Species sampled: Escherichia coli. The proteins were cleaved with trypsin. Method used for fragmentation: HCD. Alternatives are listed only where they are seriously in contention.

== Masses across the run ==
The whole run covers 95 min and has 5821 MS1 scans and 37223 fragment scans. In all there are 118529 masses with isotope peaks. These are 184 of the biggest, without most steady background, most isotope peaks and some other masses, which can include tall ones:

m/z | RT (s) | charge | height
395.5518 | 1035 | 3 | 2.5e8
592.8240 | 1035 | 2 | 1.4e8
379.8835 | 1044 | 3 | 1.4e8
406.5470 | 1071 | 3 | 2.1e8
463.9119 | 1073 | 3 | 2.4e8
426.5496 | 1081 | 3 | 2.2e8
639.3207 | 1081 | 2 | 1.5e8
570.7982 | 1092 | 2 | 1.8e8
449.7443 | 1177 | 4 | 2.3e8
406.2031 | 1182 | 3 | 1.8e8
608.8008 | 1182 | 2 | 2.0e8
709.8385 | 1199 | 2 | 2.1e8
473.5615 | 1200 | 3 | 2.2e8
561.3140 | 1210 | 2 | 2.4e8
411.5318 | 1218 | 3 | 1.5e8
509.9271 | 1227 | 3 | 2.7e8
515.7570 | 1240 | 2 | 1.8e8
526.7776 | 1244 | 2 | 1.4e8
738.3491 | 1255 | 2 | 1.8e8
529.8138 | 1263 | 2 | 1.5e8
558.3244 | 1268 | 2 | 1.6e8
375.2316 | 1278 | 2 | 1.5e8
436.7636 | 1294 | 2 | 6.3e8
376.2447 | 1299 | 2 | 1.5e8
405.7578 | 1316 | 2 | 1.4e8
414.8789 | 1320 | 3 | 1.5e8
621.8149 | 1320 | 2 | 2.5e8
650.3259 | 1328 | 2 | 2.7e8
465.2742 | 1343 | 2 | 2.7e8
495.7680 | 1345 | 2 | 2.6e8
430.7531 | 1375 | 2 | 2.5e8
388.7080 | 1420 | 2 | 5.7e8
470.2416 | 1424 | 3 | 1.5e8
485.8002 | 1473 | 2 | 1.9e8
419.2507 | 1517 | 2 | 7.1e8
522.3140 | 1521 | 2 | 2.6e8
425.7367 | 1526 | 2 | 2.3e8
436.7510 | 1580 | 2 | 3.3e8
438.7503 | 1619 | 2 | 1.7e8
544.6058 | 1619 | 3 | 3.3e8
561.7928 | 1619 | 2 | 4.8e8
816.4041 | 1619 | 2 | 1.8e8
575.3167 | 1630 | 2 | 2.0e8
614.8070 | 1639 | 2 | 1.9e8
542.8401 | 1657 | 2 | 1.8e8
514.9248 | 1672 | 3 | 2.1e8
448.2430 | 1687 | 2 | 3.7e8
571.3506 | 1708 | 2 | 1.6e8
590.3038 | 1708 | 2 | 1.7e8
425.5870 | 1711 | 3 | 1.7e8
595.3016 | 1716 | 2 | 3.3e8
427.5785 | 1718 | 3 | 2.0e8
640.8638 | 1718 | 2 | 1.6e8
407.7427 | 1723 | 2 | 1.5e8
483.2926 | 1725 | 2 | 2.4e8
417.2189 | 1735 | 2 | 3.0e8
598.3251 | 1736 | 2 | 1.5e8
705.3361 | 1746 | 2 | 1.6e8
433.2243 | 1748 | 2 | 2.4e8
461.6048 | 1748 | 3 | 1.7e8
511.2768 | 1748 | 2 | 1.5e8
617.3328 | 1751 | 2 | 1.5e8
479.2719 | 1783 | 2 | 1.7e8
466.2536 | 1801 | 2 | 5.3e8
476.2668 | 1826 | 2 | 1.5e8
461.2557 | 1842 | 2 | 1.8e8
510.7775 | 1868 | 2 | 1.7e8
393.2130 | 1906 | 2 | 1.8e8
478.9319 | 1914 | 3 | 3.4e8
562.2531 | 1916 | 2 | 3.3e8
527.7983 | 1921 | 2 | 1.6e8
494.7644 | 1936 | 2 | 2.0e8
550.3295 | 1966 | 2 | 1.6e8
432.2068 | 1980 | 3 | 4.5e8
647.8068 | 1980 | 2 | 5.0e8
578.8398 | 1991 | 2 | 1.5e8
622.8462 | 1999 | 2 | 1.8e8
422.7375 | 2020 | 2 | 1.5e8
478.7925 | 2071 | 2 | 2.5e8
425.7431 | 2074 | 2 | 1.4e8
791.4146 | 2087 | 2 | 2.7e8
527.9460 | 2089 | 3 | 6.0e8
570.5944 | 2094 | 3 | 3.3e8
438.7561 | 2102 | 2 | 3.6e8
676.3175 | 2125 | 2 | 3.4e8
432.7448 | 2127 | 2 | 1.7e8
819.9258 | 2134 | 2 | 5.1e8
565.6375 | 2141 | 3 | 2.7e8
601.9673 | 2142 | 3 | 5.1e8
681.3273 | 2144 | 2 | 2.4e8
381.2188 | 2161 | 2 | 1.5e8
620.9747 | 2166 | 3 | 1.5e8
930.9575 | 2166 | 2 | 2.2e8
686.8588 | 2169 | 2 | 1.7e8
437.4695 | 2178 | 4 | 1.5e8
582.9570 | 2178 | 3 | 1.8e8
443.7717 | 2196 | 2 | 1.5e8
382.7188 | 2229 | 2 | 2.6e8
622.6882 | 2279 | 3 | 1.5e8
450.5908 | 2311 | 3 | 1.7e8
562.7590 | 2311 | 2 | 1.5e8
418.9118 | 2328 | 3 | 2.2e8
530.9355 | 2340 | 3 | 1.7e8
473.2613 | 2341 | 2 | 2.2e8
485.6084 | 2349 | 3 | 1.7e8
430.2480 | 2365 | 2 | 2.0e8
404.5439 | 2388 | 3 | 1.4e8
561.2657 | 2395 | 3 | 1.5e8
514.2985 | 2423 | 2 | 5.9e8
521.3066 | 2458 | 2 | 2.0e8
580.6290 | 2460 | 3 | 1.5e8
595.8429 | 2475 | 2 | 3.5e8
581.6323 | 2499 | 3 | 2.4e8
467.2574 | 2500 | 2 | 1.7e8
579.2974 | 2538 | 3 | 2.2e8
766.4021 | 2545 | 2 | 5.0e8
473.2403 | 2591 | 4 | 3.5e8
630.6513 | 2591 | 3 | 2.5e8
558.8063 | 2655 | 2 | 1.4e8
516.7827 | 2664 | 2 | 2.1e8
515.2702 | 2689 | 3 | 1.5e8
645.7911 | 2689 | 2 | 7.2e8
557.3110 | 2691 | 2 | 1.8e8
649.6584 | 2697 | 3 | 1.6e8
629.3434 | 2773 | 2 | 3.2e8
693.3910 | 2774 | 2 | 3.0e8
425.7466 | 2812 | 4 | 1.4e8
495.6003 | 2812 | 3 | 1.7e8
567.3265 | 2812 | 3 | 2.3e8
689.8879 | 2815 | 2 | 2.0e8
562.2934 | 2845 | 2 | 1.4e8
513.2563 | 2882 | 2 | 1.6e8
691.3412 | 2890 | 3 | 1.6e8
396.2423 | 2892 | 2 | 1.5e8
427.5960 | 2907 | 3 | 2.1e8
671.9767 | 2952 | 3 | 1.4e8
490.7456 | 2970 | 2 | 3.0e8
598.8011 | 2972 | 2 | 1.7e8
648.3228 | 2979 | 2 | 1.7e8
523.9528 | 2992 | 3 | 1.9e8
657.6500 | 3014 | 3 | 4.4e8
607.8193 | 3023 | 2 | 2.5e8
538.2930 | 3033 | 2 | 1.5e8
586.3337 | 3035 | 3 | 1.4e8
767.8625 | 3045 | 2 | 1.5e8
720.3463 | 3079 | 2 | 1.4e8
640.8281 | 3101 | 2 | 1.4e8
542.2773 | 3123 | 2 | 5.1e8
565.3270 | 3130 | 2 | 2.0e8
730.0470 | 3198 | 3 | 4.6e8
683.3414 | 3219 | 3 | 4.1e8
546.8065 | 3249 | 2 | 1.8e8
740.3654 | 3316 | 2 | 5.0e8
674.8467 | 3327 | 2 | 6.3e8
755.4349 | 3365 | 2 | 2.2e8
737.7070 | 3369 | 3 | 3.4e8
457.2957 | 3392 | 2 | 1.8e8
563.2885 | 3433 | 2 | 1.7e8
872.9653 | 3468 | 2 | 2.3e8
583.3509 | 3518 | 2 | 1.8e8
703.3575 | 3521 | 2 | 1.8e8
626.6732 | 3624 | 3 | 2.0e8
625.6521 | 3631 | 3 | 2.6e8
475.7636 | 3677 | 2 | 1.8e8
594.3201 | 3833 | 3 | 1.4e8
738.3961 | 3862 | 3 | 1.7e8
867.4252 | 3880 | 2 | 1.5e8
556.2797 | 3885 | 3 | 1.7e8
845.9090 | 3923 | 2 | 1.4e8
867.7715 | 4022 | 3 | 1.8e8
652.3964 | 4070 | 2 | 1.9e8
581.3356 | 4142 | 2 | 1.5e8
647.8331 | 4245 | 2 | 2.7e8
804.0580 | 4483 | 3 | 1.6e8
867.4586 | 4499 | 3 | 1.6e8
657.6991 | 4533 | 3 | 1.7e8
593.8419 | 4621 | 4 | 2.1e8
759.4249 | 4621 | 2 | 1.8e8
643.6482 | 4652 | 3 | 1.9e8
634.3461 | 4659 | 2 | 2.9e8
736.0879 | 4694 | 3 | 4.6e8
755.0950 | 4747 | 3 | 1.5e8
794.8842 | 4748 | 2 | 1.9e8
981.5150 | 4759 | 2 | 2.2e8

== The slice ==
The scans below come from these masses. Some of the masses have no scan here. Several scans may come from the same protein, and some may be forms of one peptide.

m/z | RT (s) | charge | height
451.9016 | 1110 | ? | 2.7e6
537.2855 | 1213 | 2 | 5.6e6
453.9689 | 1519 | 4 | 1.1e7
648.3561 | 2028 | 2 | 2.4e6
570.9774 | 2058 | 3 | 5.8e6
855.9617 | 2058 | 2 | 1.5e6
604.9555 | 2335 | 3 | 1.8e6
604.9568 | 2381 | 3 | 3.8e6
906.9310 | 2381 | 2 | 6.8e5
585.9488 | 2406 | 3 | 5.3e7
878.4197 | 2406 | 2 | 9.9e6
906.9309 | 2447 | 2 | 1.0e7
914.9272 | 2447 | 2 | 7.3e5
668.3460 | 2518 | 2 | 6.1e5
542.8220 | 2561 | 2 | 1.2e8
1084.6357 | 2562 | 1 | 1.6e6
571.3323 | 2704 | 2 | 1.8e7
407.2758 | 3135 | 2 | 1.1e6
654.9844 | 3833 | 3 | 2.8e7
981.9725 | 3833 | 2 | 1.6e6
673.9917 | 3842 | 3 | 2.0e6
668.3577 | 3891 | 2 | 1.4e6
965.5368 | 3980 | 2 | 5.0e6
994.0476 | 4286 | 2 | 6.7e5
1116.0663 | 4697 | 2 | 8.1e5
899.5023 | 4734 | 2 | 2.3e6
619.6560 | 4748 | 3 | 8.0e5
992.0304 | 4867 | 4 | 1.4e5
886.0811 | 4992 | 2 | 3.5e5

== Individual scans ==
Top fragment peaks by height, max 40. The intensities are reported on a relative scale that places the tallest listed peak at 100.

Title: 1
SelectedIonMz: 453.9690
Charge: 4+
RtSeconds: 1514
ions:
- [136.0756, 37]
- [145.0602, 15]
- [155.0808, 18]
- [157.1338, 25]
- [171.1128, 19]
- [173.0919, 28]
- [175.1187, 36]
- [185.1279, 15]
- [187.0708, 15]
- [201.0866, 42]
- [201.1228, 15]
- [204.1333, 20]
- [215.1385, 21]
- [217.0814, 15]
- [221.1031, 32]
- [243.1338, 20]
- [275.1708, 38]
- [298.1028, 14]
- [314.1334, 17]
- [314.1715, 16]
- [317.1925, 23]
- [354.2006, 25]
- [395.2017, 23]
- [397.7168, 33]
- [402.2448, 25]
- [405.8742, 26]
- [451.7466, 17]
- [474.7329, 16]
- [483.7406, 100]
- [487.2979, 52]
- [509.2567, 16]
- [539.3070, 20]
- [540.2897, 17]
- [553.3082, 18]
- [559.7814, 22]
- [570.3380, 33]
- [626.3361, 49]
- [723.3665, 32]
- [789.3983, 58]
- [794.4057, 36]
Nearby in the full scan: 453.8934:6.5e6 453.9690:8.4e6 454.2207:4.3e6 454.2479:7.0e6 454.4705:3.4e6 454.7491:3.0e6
Match: not identified

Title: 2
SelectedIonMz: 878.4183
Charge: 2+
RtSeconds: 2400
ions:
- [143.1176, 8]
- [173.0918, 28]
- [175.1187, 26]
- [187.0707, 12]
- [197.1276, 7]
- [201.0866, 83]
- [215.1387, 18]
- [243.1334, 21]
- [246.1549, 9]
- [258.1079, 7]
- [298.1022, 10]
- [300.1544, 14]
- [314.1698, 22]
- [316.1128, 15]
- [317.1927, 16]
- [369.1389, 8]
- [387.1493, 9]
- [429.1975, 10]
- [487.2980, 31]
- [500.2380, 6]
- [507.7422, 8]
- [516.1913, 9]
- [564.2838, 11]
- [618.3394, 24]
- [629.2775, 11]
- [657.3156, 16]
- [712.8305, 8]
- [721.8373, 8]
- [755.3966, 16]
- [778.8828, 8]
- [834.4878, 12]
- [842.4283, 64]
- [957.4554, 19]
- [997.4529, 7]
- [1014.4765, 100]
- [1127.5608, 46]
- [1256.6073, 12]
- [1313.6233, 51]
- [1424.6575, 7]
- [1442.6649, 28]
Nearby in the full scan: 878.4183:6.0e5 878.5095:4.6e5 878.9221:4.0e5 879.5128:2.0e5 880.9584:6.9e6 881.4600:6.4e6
Match: AEIEGEIGDSHMGLAAR, 99%
Fragment ions: 175.1187 = y1; 246.1549 = y2; 317.1927 = y3; 487.2980 = y5; 618.3394 = y6; 755.3966 = y7; 842.4283 = y8; 957.4554 = y9; 1014.4765 = y10; 507.7422 = y10^2; 1127.5608 = y11; 564.2838 = y11^2; 1256.6073 = y12; 1313.6233 = y13; 657.3156 = y13^2; 1442.6649 = y14; 721.8373 = y14^2; 201.0866 = b2; 314.1698 = b3; 500.2380 = b5; 629.2775 = b6; 997.4529 = y10-NH3; 1424.6575 = y14-H2O; 712.8305 = y14-H2O^2; 173.0918 = a2; 187.0707 = EG internal; 215.1387 = EI-CO internal; 243.1334 = EI internal; 298.1022 = EGE-H2O internal; 300.1544 = IEG internal; 316.1128 = EGE internal; 429.1975 = EIEG internal

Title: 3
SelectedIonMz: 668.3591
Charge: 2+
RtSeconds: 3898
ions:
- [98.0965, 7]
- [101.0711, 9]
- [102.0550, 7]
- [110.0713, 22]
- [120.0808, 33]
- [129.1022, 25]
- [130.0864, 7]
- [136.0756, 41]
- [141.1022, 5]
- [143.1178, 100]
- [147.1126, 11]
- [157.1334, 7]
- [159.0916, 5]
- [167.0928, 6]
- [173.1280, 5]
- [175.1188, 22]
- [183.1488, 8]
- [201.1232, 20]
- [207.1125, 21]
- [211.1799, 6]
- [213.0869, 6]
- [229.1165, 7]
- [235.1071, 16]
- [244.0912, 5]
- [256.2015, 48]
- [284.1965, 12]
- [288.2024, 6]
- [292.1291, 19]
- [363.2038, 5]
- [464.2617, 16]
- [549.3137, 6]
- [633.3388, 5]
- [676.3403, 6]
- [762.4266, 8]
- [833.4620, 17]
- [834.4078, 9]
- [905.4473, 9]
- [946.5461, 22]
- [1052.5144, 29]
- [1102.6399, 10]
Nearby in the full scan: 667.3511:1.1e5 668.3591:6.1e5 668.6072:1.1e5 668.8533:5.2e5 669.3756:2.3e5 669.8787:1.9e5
Match: [Carbamidomethyl]-IIFAGTPDFAAR, 70%
Fragment ions: 175.1188 = y1; 464.2617 = y4; 676.3403 = y6; 834.4078 = y8; 905.4473 = y9; 1052.5144 = y10; 284.1965 = b2; 143.1178 = a1; 256.2015 = a2; 213.0869 = PD internal; 120.0808 = imm. F

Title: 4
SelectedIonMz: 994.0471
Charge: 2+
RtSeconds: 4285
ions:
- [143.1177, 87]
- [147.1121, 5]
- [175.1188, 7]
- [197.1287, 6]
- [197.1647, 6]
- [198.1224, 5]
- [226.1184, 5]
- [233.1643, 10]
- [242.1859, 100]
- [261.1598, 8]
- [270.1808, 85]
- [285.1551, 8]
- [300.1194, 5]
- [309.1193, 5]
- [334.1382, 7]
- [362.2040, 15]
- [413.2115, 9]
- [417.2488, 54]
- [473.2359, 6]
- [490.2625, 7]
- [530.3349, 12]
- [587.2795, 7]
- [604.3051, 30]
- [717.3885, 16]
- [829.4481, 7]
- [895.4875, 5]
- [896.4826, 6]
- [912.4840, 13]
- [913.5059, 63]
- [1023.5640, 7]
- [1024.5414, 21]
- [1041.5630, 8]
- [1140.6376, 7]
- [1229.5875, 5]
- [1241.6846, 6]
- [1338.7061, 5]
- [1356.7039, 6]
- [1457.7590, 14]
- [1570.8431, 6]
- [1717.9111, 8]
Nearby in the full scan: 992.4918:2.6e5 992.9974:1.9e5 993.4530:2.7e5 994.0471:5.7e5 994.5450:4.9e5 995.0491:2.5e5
Match: [Carbamidomethyl]-LVFITDTVQPVINQGGTK, 70%
Fragment ions: 147.1121 = y1; 362.2040 = y4; 490.2625 = y5; 604.3051 = y6; 717.3885 = y7; 913.5059 = y9; 1041.5630 = y10; 1140.6376 = y11; 1241.6846 = y12; 1356.7039 = y13; 1457.7590 = y14; 1570.8431 = y15; 1717.9111 = y16; 270.1808 = b2; 417.2488 = b3; 530.3349 = b4; 473.2359 = y5-NH3; 587.2795 = y6-NH3; 896.4826 = y9-NH3; 1023.5640 = y10-H2O; 1024.5414 = y10-NH3; 1338.7061 = y13-H2O; 829.4481 = b7-H2O; 143.1177 = a1; 242.1859 = a2; 197.1287 = PV internal; 198.1224 = QP-CO internal; 226.1184 = QP internal; 233.1643 = FI-CO internal; 261.1598 = FI internal; 413.2115 = INQG internal

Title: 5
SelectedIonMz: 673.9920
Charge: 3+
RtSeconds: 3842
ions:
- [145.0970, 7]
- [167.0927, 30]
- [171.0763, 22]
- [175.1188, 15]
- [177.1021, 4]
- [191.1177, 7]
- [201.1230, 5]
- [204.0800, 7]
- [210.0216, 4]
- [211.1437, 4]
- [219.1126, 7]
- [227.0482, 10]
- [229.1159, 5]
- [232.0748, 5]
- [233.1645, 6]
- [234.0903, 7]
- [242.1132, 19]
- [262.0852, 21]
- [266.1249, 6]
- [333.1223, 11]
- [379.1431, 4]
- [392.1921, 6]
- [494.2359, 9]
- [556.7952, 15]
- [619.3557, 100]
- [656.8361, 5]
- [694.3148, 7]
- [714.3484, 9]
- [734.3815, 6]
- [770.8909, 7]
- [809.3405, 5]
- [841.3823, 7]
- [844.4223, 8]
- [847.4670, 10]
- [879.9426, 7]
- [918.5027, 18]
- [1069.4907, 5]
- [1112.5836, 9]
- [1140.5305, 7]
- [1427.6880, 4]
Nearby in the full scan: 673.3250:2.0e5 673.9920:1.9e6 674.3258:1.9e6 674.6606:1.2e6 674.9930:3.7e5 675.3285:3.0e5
Match: TC[Carbamidomethyl]AFIDAEH[Carbamidomethyl]ALDPIYAR, 90%
Fragment ions: 175.1188 = y1; 619.3557 = y5; 734.3815 = y6; 847.4670 = y7; 918.5027 = y8; 1112.5836 = y9; 556.7952 = y9^2; 656.8361 = y11^2; 1427.6880 = y12; 714.3484 = y12^2; 770.8909 = y13^2; 844.4223 = y14^2; 879.9426 = y15^2; 262.0852 = b2; 333.1223 = b3; 392.1921 = y3-NH3; 234.0903 = a2; 191.1177 = AF-CO internal; 201.1230 = ID-CO internal; 204.0800 = C[Carbamidomethyl]A-CO internal; 211.1437 = PI internal; 219.1126 = AF internal; 229.1159 = ID internal; 232.0748 = C[Carbamidomethyl]A internal; 266.1249 = H[Carbamidomethyl]A internal; 379.1431 = C[Carbamidomethyl]AF internal; 494.2359 = H[Carbamidomethyl]ALD internal

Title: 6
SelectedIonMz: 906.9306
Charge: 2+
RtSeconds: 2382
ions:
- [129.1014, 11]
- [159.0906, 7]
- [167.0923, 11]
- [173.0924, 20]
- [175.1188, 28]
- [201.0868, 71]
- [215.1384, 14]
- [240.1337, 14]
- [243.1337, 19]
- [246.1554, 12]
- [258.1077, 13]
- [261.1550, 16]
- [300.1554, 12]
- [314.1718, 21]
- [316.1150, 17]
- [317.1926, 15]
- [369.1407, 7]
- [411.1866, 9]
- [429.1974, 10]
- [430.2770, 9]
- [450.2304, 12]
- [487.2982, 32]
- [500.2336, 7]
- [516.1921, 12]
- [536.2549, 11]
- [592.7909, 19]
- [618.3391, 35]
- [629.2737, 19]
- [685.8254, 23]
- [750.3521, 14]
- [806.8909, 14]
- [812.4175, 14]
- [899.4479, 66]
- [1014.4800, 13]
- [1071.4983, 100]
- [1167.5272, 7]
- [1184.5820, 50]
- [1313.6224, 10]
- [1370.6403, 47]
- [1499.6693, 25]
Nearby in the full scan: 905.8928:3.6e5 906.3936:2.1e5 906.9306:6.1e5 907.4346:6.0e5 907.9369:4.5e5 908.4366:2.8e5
Relative to scan 2, this peptide measures about 57.02 Da heavier. Shared peaks include that scan's b3, b5, b6, y1, y2, y3, y5 and y6. Moved by the same mass, divided by the ion's charge: that scan's y7 to 812.4175, y8 to 899.4479, y9 to 1014.4800, y10 to 1071.4983, y10^2 to 536.2549.
Match: AEIEGEIGDSH[Carbamidomethyl]MGLAAR, 90%
Fragment ions: 175.1188 = y1; 246.1554 = y2; 317.1926 = y3; 430.2770 = y4; 487.2982 = y5; 618.3391 = y6; 812.4175 = y7; 899.4479 = y8; 450.2304 = y8^2; 1014.4800 = y9; 1071.4983 = y10; 536.2549 = y10^2; 1184.5820 = y11; 592.7909 = y11^2; 1313.6224 = y12; 1370.6403 = y13; 685.8254 = y13^2; 750.3521 = y14^2; 806.8909 = y15^2; 201.0868 = b2; 314.1718 = b3; 500.2336 = b5; 629.2737 = b6; 173.0924 = a2; 215.1384 = EI-CO internal; 243.1337 = EI internal; 300.1554 = IEG internal; 316.1150 = EGE internal; 429.1974 = EIEG internal

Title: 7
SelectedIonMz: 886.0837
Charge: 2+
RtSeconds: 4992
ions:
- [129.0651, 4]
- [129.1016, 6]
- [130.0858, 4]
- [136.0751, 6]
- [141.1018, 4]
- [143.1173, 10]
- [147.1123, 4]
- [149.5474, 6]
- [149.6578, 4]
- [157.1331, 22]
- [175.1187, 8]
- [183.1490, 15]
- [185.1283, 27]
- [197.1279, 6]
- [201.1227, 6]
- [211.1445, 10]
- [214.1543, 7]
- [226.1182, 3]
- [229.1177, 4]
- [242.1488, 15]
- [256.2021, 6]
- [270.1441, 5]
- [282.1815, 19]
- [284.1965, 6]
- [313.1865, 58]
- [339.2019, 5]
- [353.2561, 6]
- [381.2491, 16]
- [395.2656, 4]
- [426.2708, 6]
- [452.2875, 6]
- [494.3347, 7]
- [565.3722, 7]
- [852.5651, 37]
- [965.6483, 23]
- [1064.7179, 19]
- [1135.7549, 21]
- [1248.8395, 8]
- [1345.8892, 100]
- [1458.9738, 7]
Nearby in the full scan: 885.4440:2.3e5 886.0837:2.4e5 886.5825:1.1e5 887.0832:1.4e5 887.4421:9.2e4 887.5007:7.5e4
Match: ALQLPIAVLPVAALLLR, 99%
Fragment ions: 175.1187 = y1; 852.5651 = y8; 965.6483 = y9; 1064.7179 = y10; 1135.7549 = y11; 1248.8395 = y12; 1345.8892 = y13; 1458.9738 = y14; 185.1283 = b2; 313.1865 = b3; 426.2708 = b4; 157.1331 = a2; 183.1490 = LP-CO internal; 197.1279 = PV internal; 211.1445 = LP internal; 214.1543 = LQ-CO internal; 242.1488 = LQ internal; 282.1815 = PIA internal; 284.1965 = IAV internal; 339.2019 = QLP internal; 381.2491 = PIAV internal; 395.2656 = LPIA internal; 452.2875 = LQLP internal; 494.3347 = PIAVL internal; 565.3722 = PVAALL internal

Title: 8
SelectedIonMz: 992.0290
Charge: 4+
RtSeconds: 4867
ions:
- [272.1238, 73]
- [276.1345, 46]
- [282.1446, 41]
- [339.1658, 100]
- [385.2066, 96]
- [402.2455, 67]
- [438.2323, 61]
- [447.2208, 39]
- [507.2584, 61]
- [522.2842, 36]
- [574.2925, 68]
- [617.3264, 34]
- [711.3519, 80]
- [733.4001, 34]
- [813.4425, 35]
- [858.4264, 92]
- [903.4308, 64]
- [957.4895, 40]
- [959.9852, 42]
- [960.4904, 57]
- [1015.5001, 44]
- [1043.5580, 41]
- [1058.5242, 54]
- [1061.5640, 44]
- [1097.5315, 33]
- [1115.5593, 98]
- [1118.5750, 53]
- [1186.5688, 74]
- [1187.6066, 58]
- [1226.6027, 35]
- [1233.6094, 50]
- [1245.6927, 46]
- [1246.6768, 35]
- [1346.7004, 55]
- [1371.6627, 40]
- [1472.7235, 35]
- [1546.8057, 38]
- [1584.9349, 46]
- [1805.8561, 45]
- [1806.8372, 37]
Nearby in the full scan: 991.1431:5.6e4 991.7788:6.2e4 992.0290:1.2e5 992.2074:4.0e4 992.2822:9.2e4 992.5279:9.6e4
Match: LLIPTGLHQVLNTIAWFQIGEFTNAAGTVFHGDINR via the M+1 peak, 90%
Fragment ions: 402.2455 = y3; 574.2925 = y5; 711.3519 = y6; 858.4264 = y7; 957.4895 = y8; 1058.5242 = y9; 1115.5593 = y10; 1371.6627 = y13; 1472.7235 = y14; 1805.8561 = y17; 903.4308 = y17^2; 959.9852 = y18^2; 1097.5315 = y20^2; 1584.9349 = b15; 1246.6768 = b22^2; 1015.5001 = y19-NH3^2; 276.1345 = FQ internal; 447.2208 = IGEF internal; 960.4904 = y18^2+i

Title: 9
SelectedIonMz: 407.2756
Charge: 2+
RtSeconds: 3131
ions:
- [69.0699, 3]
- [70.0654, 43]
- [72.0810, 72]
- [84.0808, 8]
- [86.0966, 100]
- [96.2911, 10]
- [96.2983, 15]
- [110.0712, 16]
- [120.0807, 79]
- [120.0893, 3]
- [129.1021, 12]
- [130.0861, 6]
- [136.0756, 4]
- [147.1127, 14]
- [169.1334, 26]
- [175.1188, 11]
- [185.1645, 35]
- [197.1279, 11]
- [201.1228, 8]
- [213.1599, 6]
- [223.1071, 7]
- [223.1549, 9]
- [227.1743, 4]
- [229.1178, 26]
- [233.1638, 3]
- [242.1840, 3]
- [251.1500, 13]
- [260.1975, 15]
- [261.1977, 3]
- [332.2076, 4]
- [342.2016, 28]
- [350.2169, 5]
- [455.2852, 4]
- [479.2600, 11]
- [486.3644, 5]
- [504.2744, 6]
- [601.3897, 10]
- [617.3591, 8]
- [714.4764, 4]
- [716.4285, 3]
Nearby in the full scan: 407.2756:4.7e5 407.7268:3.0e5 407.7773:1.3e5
Match: VIDLLIK, 50% or VLDIIIK, 50%
Leucine and isoleucine cannot be told apart here.
Fragment ions (best match): 147.1127 = y1; 260.1975 = y2; 486.3644 = y4; 601.3897 = y5; 714.4764 = y6; 213.1599 = b2; 129.1021 = y1-H2O; 130.0861 = y1-NH3; 242.1840 = y2-H2O; 185.1645 = a2; 201.1228 = ID-CO internal; 227.1743 = LL internal; 229.1178 = ID internal; 342.2016 = IDL internal; 455.2852 = IDLL internal; 72.0810 = imm. V; 84.0808 = imm. K-NH3; 86.0966 = imm. L/I

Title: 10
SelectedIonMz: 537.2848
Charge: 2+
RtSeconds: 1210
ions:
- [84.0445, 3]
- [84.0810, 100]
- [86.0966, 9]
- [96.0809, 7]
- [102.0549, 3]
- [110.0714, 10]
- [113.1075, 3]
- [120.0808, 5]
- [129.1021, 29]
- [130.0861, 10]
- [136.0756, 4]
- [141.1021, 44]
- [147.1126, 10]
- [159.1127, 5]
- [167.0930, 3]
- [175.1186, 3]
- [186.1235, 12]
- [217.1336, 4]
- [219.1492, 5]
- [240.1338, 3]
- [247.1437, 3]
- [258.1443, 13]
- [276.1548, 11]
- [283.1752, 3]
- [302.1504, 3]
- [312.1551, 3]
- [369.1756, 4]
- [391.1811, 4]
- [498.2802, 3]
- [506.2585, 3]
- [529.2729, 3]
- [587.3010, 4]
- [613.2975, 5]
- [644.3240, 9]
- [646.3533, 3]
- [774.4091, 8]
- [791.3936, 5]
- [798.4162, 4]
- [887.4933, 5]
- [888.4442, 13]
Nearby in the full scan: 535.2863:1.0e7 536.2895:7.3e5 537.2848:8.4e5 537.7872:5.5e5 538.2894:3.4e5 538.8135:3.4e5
Match: [Carbamidomethyl]-KPFGPVDEK, 65% or K[Carbamidomethyl]PFGPVDEK, 20%
Same sequence; the site is what is uncertain.
Fragment ions (best match): 147.1126 = y1; 276.1548 = y2; 391.1811 = y3; 587.3010 = y5; 644.3240 = y6; 791.3936 = y7; 888.4442 = y8; 186.1235 = b1; 283.1752 = b2; 798.4162 = b7; 129.1021 = y1-H2O; 130.0861 = y1-NH3; 258.1443 = y2-H2O; 302.1504 = PFG internal; 312.1551 = PVD internal; 369.1756 = GPVD internal; 613.2975 = PFGPVD internal; 84.0445 = imm. E-H2O; 84.0810 = imm. K-NH3; 102.0549 = imm. E; 120.0808 = imm. F

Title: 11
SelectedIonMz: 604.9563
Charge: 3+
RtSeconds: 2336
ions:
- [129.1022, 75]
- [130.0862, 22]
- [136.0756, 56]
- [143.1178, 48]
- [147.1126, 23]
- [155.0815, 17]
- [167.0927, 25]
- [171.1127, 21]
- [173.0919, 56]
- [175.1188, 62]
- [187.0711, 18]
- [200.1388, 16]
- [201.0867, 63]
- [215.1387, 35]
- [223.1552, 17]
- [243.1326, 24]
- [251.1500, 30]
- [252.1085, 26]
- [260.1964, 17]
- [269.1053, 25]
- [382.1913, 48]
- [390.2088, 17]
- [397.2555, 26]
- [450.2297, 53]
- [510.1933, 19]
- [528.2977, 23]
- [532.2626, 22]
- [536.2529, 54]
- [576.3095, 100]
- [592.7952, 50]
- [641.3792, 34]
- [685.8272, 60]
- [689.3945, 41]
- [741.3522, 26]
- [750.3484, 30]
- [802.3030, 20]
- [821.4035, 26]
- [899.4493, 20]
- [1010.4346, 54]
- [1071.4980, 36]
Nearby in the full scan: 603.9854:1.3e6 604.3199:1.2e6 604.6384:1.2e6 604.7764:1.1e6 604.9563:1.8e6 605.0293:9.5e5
Match: AEIEGEIGDSH[Carbamidomethyl]MGLAAR, 30% or AEIEGEIGDSHM[Carbamidomethyl]GLAAR, 10%
Same sequence; the site is what is uncertain.
Fragment ions (best match): 175.1188 = y1; 899.4493 = y8; 450.2297 = y8^2; 1071.4980 = y10; 536.2529 = y10^2; 592.7952 = y11^2; 685.8272 = y13^2; 750.3484 = y14^2; 201.0867 = b2; 173.0919 = a2

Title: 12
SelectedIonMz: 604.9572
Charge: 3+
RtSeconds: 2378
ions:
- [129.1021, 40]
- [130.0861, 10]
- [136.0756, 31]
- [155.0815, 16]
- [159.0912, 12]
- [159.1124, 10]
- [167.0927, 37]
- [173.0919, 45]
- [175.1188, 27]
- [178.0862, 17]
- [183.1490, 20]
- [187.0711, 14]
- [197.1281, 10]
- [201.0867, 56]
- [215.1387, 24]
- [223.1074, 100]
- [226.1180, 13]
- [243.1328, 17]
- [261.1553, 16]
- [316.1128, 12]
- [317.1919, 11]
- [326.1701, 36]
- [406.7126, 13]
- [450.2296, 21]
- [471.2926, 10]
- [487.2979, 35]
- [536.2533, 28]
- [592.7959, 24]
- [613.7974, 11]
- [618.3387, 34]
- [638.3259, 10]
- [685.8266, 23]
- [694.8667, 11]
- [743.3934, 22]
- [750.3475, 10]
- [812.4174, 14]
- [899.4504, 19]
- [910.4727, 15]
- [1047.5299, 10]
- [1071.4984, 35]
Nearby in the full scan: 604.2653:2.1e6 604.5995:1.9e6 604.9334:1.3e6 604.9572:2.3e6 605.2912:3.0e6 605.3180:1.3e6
The same neutral mass as scan 6, in a different charge state and at about the same time. The peaks in common include scan 6's y7, y8, y8^2, y10, y10^2, y11^2, y13^2 and y14^2.
Match: AEIEGEIGDSH[Carbamidomethyl]MGLAAR, 90%
Fragment ions: 175.1188 = y1; 317.1919 = y3; 487.2979 = y5; 618.3387 = y6; 812.4174 = y7; 406.7126 = y7^2; 899.4504 = y8; 450.2296 = y8^2; 1071.4984 = y10; 536.2533 = y10^2; 592.7959 = y11^2; 685.8266 = y13^2; 750.3475 = y14^2; 201.0867 = b2; 173.0919 = a2; 187.0711 = EG internal; 215.1387 = EI-CO internal; 243.1328 = EI internal; 316.1128 = EGE internal

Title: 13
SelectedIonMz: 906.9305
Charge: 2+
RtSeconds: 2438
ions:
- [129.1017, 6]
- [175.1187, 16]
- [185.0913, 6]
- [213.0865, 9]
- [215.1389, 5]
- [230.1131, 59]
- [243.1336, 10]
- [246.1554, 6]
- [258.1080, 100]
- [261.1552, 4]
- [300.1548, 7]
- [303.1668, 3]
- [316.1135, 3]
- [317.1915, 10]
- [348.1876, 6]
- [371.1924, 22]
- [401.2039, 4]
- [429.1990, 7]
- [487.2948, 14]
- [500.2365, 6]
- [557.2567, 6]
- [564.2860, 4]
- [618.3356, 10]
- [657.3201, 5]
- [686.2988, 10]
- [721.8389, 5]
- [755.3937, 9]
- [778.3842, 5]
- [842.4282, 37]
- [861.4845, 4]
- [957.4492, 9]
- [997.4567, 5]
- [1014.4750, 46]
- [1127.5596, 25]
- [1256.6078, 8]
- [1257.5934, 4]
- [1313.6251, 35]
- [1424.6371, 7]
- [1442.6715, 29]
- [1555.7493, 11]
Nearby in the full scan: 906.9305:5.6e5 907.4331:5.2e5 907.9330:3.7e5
Same precursor as scan 6. A modification may sit on another residue here, which would move the fragments between the two sites. Recurring here: that scan's y1, y2, y3, y5 and y6.
Match: [Carbamidomethyl]-AEIEGEIGDSHMGLAAR, 70%
Fragment ions: 175.1187 = y1; 246.1554 = y2; 317.1915 = y3; 487.2948 = y5; 618.3356 = y6; 755.3937 = y7; 842.4282 = y8; 957.4492 = y9; 1014.4750 = y10; 1127.5596 = y11; 564.2860 = y11^2; 1256.6078 = y12; 1313.6251 = y13; 657.3201 = y13^2; 1442.6715 = y14; 721.8389 = y14^2; 1555.7493 = y15; 778.3842 = y15^2; 258.1080 = b2; 371.1924 = b3; 500.2365 = b4; 557.2567 = b5; 686.2988 = b6; 997.4567 = y10-NH3; 1424.6371 = y14-H2O; 230.1131 = a2; 215.1389 = EI-CO internal; 243.1336 = EI internal; 300.1548 = IEG internal; 316.1135 = EGE internal; 429.1990 = EIEG internal

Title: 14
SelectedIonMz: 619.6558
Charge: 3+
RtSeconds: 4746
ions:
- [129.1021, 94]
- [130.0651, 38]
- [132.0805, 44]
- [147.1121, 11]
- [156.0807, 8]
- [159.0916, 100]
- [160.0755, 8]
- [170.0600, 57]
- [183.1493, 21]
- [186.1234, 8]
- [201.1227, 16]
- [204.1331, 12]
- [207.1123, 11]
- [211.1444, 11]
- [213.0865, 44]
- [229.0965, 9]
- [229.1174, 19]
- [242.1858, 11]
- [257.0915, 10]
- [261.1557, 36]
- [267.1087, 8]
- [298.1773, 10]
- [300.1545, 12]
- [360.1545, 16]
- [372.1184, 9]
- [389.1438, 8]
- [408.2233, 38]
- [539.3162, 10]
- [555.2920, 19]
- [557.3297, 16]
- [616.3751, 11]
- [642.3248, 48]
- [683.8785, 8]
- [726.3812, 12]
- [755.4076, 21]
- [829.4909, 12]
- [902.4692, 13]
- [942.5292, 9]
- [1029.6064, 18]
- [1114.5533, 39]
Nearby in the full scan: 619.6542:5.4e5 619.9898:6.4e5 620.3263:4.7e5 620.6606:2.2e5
Match: WSDIKLPDFLSFFGGK, 99%
Fragment ions: 147.1121 = y1; 204.1331 = y2; 261.1557 = y3; 408.2233 = y4; 555.2920 = y5; 642.3248 = y6; 755.4076 = y7; 902.4692 = y8; 1114.5533 = y10; 389.1438 = b3; 129.1021 = y1-H2O; 186.1234 = y2-H2O; 726.3812 = b6-NH3; 360.1545 = PDF internal; 159.0916 = imm. W

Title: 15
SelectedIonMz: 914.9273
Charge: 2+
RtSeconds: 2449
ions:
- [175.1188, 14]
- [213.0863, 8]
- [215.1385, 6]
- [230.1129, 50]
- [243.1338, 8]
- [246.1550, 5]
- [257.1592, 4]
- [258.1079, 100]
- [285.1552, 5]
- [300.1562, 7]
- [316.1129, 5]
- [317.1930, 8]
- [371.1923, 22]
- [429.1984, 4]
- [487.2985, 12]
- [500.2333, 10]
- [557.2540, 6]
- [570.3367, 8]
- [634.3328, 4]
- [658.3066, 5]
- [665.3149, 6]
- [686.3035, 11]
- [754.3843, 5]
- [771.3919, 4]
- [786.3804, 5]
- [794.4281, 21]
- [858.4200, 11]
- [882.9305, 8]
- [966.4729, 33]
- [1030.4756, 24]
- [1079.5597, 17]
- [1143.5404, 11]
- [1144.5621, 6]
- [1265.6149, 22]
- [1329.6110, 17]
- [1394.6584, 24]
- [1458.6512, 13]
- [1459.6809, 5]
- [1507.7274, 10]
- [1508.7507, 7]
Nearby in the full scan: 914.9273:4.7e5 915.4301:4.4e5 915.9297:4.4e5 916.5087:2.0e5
Relative to scan 12, the neutral mass is about 15.99 Da heavier. Shared peaks include that scan's y1, y3 and y5. Shifted by that mass: that scan's y6 to 634.3328.
Match: [Carbamidomethyl]-AEIEGEIGDSHM[Oxidation]GLAAR, 70%
Fragment ions: 175.1188 = y1; 246.1550 = y2; 317.1930 = y3; 487.2985 = y5; 634.3328 = y6; 771.3919 = y7; 858.4200 = y8; 1030.4756 = y10; 1143.5404 = y11; 1329.6110 = y13; 665.3149 = y13^2; 1458.6512 = y14; 786.3804 = y15^2; 258.1079 = b2; 371.1923 = b3; 500.2333 = b4; 557.2540 = b5; 686.3035 = b6; 570.3367 = y6-CH4SO; 794.4281 = y8-CH4SO; 966.4729 = y10-CH4SO; 1079.5597 = y11-CH4SO; 1265.6149 = y13-CH4SO; 1394.6584 = y14-CH4SO; 230.1129 = a2; 658.3066 = a6; 882.9305 = p-CH4SO^2; 215.1385 = EI-CO internal; 243.1338 = EI internal; 300.1562 = IEG internal; 316.1129 = EGE internal; 429.1984 = EIEG internal

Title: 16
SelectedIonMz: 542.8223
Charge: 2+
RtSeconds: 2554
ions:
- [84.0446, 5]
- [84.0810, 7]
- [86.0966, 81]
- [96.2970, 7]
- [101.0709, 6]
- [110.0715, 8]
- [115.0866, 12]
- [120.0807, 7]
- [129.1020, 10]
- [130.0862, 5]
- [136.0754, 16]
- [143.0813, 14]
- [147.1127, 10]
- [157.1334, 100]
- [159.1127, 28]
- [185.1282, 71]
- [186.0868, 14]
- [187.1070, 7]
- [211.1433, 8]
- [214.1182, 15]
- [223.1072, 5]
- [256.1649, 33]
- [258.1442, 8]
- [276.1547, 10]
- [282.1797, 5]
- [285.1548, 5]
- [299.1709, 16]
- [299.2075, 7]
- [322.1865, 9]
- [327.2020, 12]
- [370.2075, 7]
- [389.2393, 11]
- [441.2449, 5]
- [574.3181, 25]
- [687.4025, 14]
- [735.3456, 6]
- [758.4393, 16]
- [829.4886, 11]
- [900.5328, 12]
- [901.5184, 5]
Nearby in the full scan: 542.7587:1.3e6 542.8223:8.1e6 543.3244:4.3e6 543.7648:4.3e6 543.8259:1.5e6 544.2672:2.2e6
Match: ALAAALGQIEK, 99%
Fragment ions: 147.1127 = y1; 276.1547 = y2; 389.2393 = y3; 574.3181 = y5; 687.4025 = y6; 758.4393 = y7; 185.1282 = b2; 256.1649 = b3; 327.2020 = b4; 129.1020 = y1-H2O; 130.0862 = y1-NH3; 258.1442 = y2-H2O; 157.1334 = a2; 299.2075 = a4; 115.0866 = AA-CO internal; 143.0813 = AA internal; 186.0868 = GQ internal; 214.1182 = AAA internal; 299.1709 = LGQ internal; 370.2075 = ALGQ internal; 84.0446 = imm. E-H2O; 84.0810 = imm. K-NH3; 86.0966 = imm. L/I; 101.0709 = imm. Q

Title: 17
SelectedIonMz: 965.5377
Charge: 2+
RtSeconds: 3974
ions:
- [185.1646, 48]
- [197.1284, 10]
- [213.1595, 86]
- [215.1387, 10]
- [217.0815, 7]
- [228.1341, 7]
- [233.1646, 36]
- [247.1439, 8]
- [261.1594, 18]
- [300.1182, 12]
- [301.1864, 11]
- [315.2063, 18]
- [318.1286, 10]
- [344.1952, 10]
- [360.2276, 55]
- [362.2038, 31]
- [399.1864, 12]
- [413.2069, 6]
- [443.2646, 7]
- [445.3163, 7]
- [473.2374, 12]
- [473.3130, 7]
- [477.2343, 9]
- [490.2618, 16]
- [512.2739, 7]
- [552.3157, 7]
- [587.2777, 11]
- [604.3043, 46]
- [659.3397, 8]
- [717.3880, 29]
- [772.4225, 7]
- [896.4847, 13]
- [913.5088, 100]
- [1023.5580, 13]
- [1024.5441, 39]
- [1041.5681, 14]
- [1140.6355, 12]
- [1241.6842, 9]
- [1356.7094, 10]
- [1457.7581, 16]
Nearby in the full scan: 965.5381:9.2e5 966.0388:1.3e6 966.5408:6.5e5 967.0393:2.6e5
Match: LVFITDTVQPVINQGGTK, 99%
Fragment ions: 362.2038 = y4; 490.2618 = y5; 604.3043 = y6; 717.3880 = y7; 913.5088 = y9; 1041.5681 = y10; 1140.6355 = y11; 1241.6842 = y12; 1356.7094 = y13; 1457.7581 = y14; 213.1595 = b2; 360.2276 = b3; 473.3130 = b4; 344.1952 = y4-H2O; 473.2374 = y5-NH3; 587.2777 = y6-NH3; 896.4847 = y9-NH3; 1023.5580 = y10-H2O; 1024.5441 = y10-NH3; 772.4225 = b7-H2O; 185.1646 = a2; 445.3163 = a4; 197.1284 = PV internal; 215.1387 = IT internal; 217.0815 = TD internal; 228.1341 = VQ internal; 233.1646 = FI-CO internal; 247.1439 = VF internal; 261.1594 = FI internal; 300.1182 = TDT-H2O internal; 318.1286 = TDT internal; 477.2343 = FITD internal; 552.3157 = PVINQ internal

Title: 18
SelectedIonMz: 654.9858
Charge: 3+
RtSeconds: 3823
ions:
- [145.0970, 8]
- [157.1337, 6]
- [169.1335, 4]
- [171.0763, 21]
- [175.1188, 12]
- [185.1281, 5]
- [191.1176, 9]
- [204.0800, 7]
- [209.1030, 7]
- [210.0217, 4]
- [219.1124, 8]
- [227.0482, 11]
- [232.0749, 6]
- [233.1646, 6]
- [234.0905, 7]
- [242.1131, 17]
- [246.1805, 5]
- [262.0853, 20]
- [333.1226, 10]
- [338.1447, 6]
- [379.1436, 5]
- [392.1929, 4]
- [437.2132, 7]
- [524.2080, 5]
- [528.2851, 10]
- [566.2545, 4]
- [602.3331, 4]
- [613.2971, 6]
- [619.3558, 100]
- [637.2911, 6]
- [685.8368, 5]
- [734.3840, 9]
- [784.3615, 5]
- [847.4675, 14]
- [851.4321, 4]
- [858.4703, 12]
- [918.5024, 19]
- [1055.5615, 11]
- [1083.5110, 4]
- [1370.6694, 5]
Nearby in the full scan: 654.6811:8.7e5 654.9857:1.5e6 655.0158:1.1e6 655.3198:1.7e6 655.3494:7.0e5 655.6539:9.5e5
Relative to scan 5, the neutral mass is about 57.02 Da lighter. The peaks in common include that scan's b2, b3, y1, y5, y6, y7 and y8. Moved by the same mass, divided by the ion's charge: scan 5's y9 to 1055.5615, y9^2 to 528.2851, y12 to 1370.6694, y12^2 to 685.8368, y15^2 to 851.4321.
Match: TC[Carbamidomethyl]AFIDAEHALDPIYAR, 99%
Fragment ions: 175.1188 = y1; 619.3558 = y5; 734.3840 = y6; 847.4675 = y7; 918.5024 = y8; 1055.5615 = y9; 528.2851 = y9^2; 1370.6694 = y12; 685.8368 = y12^2; 851.4321 = y15^2; 262.0853 = b2; 333.1226 = b3; 392.1929 = y3-NH3; 602.3331 = y5-NH3; 234.0905 = a2; 157.1337 = AL-CO internal; 185.1281 = AL internal; 191.1176 = AF-CO internal; 204.0800 = C[Carbamidomethyl]A-CO internal; 209.1030 = HA internal; 219.1124 = AF internal; 232.0749 = C[Carbamidomethyl]A internal; 338.1447 = AEH internal; 379.1436 = C[Carbamidomethyl]AF internal; 437.2132 = HALD internal

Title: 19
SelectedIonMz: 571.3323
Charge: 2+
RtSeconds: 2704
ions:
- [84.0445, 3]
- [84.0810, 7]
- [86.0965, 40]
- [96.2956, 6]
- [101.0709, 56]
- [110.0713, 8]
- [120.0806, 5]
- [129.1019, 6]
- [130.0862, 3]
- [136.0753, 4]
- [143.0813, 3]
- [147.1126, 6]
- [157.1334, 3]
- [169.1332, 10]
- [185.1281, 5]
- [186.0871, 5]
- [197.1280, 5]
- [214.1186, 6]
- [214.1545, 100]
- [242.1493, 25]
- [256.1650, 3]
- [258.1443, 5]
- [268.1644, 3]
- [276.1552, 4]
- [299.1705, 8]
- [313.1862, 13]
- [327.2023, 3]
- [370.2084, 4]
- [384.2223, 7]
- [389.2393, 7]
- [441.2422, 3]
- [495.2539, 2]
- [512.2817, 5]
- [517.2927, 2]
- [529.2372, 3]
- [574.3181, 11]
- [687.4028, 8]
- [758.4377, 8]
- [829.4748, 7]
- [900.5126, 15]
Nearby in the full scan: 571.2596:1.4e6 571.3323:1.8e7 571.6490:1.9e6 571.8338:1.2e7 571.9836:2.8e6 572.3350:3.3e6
Relative to scan 16, the neutral mass is about 57.02 Da heavier. The peaks in common include that scan's y1, y2, y3, y5, y6 and y7. Moved by the same mass: scan 16's b2 to 242.1493, b3 to 313.1862, b4 to 384.2223.
Match: [Carbamidomethyl]-ALAAALGQIEK, 70%
Fragment ions: 147.1126 = y1; 276.1552 = y2; 389.2393 = y3; 517.2927 = y4; 574.3181 = y5; 687.4028 = y6; 758.4377 = y7; 829.4748 = y8; 900.5126 = y9; 242.1493 = b2; 313.1862 = b3; 384.2223 = b4; 129.1019 = y1-H2O; 130.0862 = y1-NH3; 258.1443 = y2-H2O; 101.0709 = a1; 214.1545 = a2; 143.0813 = AA internal; 157.1334 = LA-CO internal; 185.1281 = LA internal; 186.0871 = GQ internal; 214.1186 = AAA internal; 256.1650 = LAA internal; 299.1705 = LGQ internal; 327.2023 = LAAA internal; 370.2084 = ALGQ internal; 84.0445 = imm. E-H2O; 84.0810 = imm. K-NH3; 86.0965 = imm. L/I

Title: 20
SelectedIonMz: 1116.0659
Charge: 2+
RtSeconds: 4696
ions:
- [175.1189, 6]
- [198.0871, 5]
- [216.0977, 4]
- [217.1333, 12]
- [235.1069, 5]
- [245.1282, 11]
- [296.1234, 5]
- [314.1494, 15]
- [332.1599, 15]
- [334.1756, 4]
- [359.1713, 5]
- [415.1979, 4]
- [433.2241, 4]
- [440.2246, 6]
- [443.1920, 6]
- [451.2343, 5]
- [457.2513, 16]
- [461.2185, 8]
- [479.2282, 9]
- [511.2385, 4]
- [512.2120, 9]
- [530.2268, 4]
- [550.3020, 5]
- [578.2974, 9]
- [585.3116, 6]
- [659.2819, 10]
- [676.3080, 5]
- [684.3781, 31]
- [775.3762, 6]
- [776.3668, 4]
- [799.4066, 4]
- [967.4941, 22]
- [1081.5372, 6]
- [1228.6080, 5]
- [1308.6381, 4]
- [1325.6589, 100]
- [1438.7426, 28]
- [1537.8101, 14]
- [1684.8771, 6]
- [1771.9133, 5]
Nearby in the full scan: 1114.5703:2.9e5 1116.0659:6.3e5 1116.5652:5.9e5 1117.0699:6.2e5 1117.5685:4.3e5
Match: QSPFSFVLPFNPADVQPNAR, 99%
Fragment ions: 175.1189 = y1; 457.2513 = y4; 585.3116 = y5; 684.3781 = y6; 799.4066 = y7; 967.4941 = y9; 1081.5372 = y10; 1228.6080 = y11; 1325.6589 = y12; 1438.7426 = y13; 1537.8101 = y14; 1684.8771 = y15; 1771.9133 = y16; 216.0977 = b2; 440.2246 = y4-NH3; 1308.6381 = y12-NH3; 198.0871 = b2-H2O; 296.1234 = b3-NH3; 443.1920 = b4-NH3; 530.2268 = b5-NH3; 676.3080 = b6-H2O; 775.3762 = b7-H2O; 776.3668 = b7-NH3; 217.1333 = PF-CO internal; 235.1069 = FS internal; 245.1282 = PF internal; 314.1494 = SPF-H2O internal; 332.1599 = SPF internal; 334.1756 = SFV internal; 359.1713 = PFN internal; 479.2282 = PFSF internal; 578.2974 = PFSFV internal

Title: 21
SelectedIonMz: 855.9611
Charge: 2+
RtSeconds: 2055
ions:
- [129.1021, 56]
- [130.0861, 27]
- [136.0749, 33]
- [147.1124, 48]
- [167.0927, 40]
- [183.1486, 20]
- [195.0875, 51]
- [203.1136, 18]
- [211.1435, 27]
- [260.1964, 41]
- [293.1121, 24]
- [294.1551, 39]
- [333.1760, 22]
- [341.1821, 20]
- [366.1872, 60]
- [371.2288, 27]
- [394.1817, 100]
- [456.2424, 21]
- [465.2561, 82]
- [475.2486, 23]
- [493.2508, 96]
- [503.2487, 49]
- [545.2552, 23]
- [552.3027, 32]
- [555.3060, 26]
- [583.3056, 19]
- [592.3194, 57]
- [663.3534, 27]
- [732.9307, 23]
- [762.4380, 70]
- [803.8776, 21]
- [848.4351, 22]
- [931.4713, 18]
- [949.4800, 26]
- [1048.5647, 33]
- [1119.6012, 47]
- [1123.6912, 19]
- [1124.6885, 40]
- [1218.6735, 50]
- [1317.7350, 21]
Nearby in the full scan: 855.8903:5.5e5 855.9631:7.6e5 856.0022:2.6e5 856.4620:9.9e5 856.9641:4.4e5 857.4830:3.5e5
Match: AQGHVVAGQTPLYEIK, 99%
Fragment ions: 147.1124 = y1; 260.1964 = y2; 552.3027 = y4; 762.4380 = y6; 1048.5647 = y9; 1119.6012 = y10; 1218.6735 = y11; 1317.7350 = y12; 394.1817 = b4; 493.2508 = b5; 592.3194 = b6; 663.3534 = b7; 848.4351 = b9; 949.4800 = b10; 475.2486 = b10^2; 129.1021 = y1-H2O; 130.0861 = y1-NH3; 371.2288 = y3-H2O; 931.4713 = b10-H2O; 366.1872 = a4; 465.2561 = a5; 167.0927 = GH-CO internal; 183.1486 = PL-CO internal; 195.0875 = GH internal; 211.1435 = PL internal; 293.1121 = YE internal; 294.1551 = GHV internal; 503.2487 = PLYE internal; 136.0749 = imm. Y

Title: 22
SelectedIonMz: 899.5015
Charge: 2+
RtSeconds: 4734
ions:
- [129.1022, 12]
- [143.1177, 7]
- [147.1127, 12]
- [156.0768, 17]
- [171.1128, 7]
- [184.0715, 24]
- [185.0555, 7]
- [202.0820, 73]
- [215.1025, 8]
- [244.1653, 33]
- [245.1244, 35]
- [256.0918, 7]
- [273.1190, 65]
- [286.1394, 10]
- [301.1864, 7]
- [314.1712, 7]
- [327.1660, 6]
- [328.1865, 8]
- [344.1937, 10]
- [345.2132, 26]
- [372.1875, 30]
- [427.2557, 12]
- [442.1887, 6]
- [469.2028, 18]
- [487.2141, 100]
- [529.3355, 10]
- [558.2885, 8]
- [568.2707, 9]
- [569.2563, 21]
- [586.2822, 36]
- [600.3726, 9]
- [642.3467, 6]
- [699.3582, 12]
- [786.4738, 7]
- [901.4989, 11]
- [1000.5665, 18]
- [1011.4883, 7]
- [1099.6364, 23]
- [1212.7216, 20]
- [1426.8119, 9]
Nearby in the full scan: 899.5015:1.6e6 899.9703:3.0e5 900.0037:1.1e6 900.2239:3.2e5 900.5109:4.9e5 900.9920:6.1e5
Match: [Carbamidomethyl]-SGAVDVIVVDSVAALTPK, 70%
Fragment ions: 147.1127 = y1; 244.1653 = y2; 345.2132 = y3; 529.3355 = y5; 600.3726 = y6; 786.4738 = y8; 901.4989 = y9; 1000.5665 = y10; 1099.6364 = y11; 1212.7216 = y12; 1426.8119 = y14; 202.0820 = b2; 273.1190 = b3; 372.1875 = b4; 487.2141 = b5; 586.2822 = b6; 129.1022 = y1-H2O; 328.1865 = y3-NH3; 184.0715 = b2-H2O; 469.2028 = b5-H2O; 568.2707 = b6-H2O; 245.1244 = a3; 344.1937 = a4; 558.2885 = a6; 143.1177 = AV-CO internal; 171.1128 = AV internal; 215.1025 = VD internal; 286.1394 = AVD internal; 314.1712 = VDV internal; 427.2557 = VDVI internal

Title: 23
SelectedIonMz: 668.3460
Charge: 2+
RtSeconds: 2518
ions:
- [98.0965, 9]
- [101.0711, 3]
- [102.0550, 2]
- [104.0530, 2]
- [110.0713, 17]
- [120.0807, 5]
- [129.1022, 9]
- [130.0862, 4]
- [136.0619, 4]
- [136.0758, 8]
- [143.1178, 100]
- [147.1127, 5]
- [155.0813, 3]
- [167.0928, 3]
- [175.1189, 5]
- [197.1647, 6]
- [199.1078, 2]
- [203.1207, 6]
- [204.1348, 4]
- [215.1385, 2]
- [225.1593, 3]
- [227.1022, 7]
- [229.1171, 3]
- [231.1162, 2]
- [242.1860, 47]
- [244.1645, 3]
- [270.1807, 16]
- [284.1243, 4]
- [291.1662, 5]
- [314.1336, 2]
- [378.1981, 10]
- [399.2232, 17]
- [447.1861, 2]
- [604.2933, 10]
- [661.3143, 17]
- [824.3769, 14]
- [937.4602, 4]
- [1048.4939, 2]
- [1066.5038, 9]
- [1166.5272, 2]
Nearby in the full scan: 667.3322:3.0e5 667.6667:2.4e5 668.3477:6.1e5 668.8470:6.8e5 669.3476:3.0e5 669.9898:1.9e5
Match: [Carbamidomethyl]-IVEIYGPESSGK, 70%
Fragment ions: 147.1127 = y1; 204.1348 = y2; 291.1662 = y3; 378.1981 = y4; 604.2933 = y6; 661.3143 = y7; 824.3769 = y8; 937.4602 = y9; 1066.5038 = y10; 270.1807 = b2; 399.2232 = b3; 129.1022 = y1-H2O; 130.0862 = y1-NH3; 1048.4939 = y10-H2O; 143.1178 = a1; 242.1860 = a2; 155.0813 = GP internal; 199.1078 = PE-CO internal; 227.1022 = PE internal; 229.1171 = VE internal; 284.1243 = GPE internal; 314.1336 = PES internal; 447.1861 = YGPE internal; 102.0550 = imm. E; 136.0758 = imm. Y

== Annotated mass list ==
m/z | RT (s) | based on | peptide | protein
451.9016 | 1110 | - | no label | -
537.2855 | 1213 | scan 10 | [Carbamidomethyl]-KPFGPVDEK (site uncertain) | nanA
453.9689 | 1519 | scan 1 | no label | -
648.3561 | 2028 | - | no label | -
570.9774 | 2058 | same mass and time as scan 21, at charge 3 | AQGHVVAGQTPLYEIK | a variant or close relative of nagE
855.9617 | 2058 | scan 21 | AQGHVVAGQTPLYEIK | a variant or close relative of nagE
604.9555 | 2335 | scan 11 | AEIEGEIGDSH[Carbamidomethyl]MGLAAR (only a guess) | recA, if the peptide is right
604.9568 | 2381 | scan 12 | AEIEGEIGDSH[Carbamidomethyl]MGLAAR | recA
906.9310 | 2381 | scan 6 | AEIEGEIGDSH[Carbamidomethyl]MGLAAR | recA
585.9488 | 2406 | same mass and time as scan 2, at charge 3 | AEIEGEIGDSHMGLAAR | recA
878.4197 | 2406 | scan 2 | AEIEGEIGDSHMGLAAR | recA
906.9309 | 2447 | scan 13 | [Carbamidomethyl]-AEIEGEIGDSHMGLAAR (uncertain) | recA, if the peptide is right
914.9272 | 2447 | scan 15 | [Carbamidomethyl]-AEIEGEIGDSHM[Oxidation]GLAAR (uncertain) | recA, if the peptide is right
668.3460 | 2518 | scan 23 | [Carbamidomethyl]-IVEIYGPESSGK (uncertain) | recA, if the peptide is right
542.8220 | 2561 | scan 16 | ALAAALGQIEK | recA
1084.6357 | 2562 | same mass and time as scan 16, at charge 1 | ALAAALGQIEK | recA
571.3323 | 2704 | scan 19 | [Carbamidomethyl]-ALAAALGQIEK (uncertain) | recA, if the peptide is right
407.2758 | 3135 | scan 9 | VIDLLIK (I or L uncertain) | nanA
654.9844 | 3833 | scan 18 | TC[Carbamidomethyl]AFIDAEHALDPIYAR | recA
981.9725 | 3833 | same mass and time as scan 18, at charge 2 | TC[Carbamidomethyl]AFIDAEHALDPIYAR | recA
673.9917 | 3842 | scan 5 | TC[Carbamidomethyl]AFIDAEH[Carbamidomethyl]ALDPIYAR | recA
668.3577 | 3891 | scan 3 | [Carbamidomethyl]-IIFAGTPDFAAR (uncertain) | fmt, if the peptide is right
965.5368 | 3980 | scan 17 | LVFITDTVQPVINQGGTK | ybaY
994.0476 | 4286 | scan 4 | [Carbamidomethyl]-LVFITDTVQPVINQGGTK (uncertain) | ybaY, if the peptide is right
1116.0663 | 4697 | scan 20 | QSPFSFVLPFNPADVQPNAR | ybaY
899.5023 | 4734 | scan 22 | [Carbamidomethyl]-SGAVDVIVVDSVAALTPK (uncertain) | recA, if the peptide is right
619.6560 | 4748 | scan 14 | WSDIKLPDFLSFFGGK | nagE
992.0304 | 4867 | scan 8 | LLIPTGLHQVLNTIAWFQIGEFTNAAGTVFHGDINR via the M+1 peak | nagE
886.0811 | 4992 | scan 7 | ALQLPIAVLPVAALLLR | nagE

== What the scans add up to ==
- Scans 2, 5, 6, 12, 16 and 18: 3 peptides of Protein RecA (recA, P0A7G8). These scans cover residues 10-20, 90-106 and 154-170 of its 353 residues. Scans 11, 13, 15, 19, 22 and 23 may belong here too.
- Scans 7, 8, 14 and 21: 4 peptides of PTS system N-acetylglucosamine-specific EIICBA component (nagE, P09323) or of its close relatives.
- Scans 9 and 10: 2 peptides of N-acetylneuraminate lyase (nanA, P0A6L5). These scans cover residues 242-248 and 272-280 of its 297 residues.
- Scans 17 and 20: 2 peptides of Glycoprotein/polysaccharide metabolism (ybaY, A0A9Q7EEM7). These scans cover residues 96-115 and 128-145 of its 190 residues. Scan 4 may belong here too.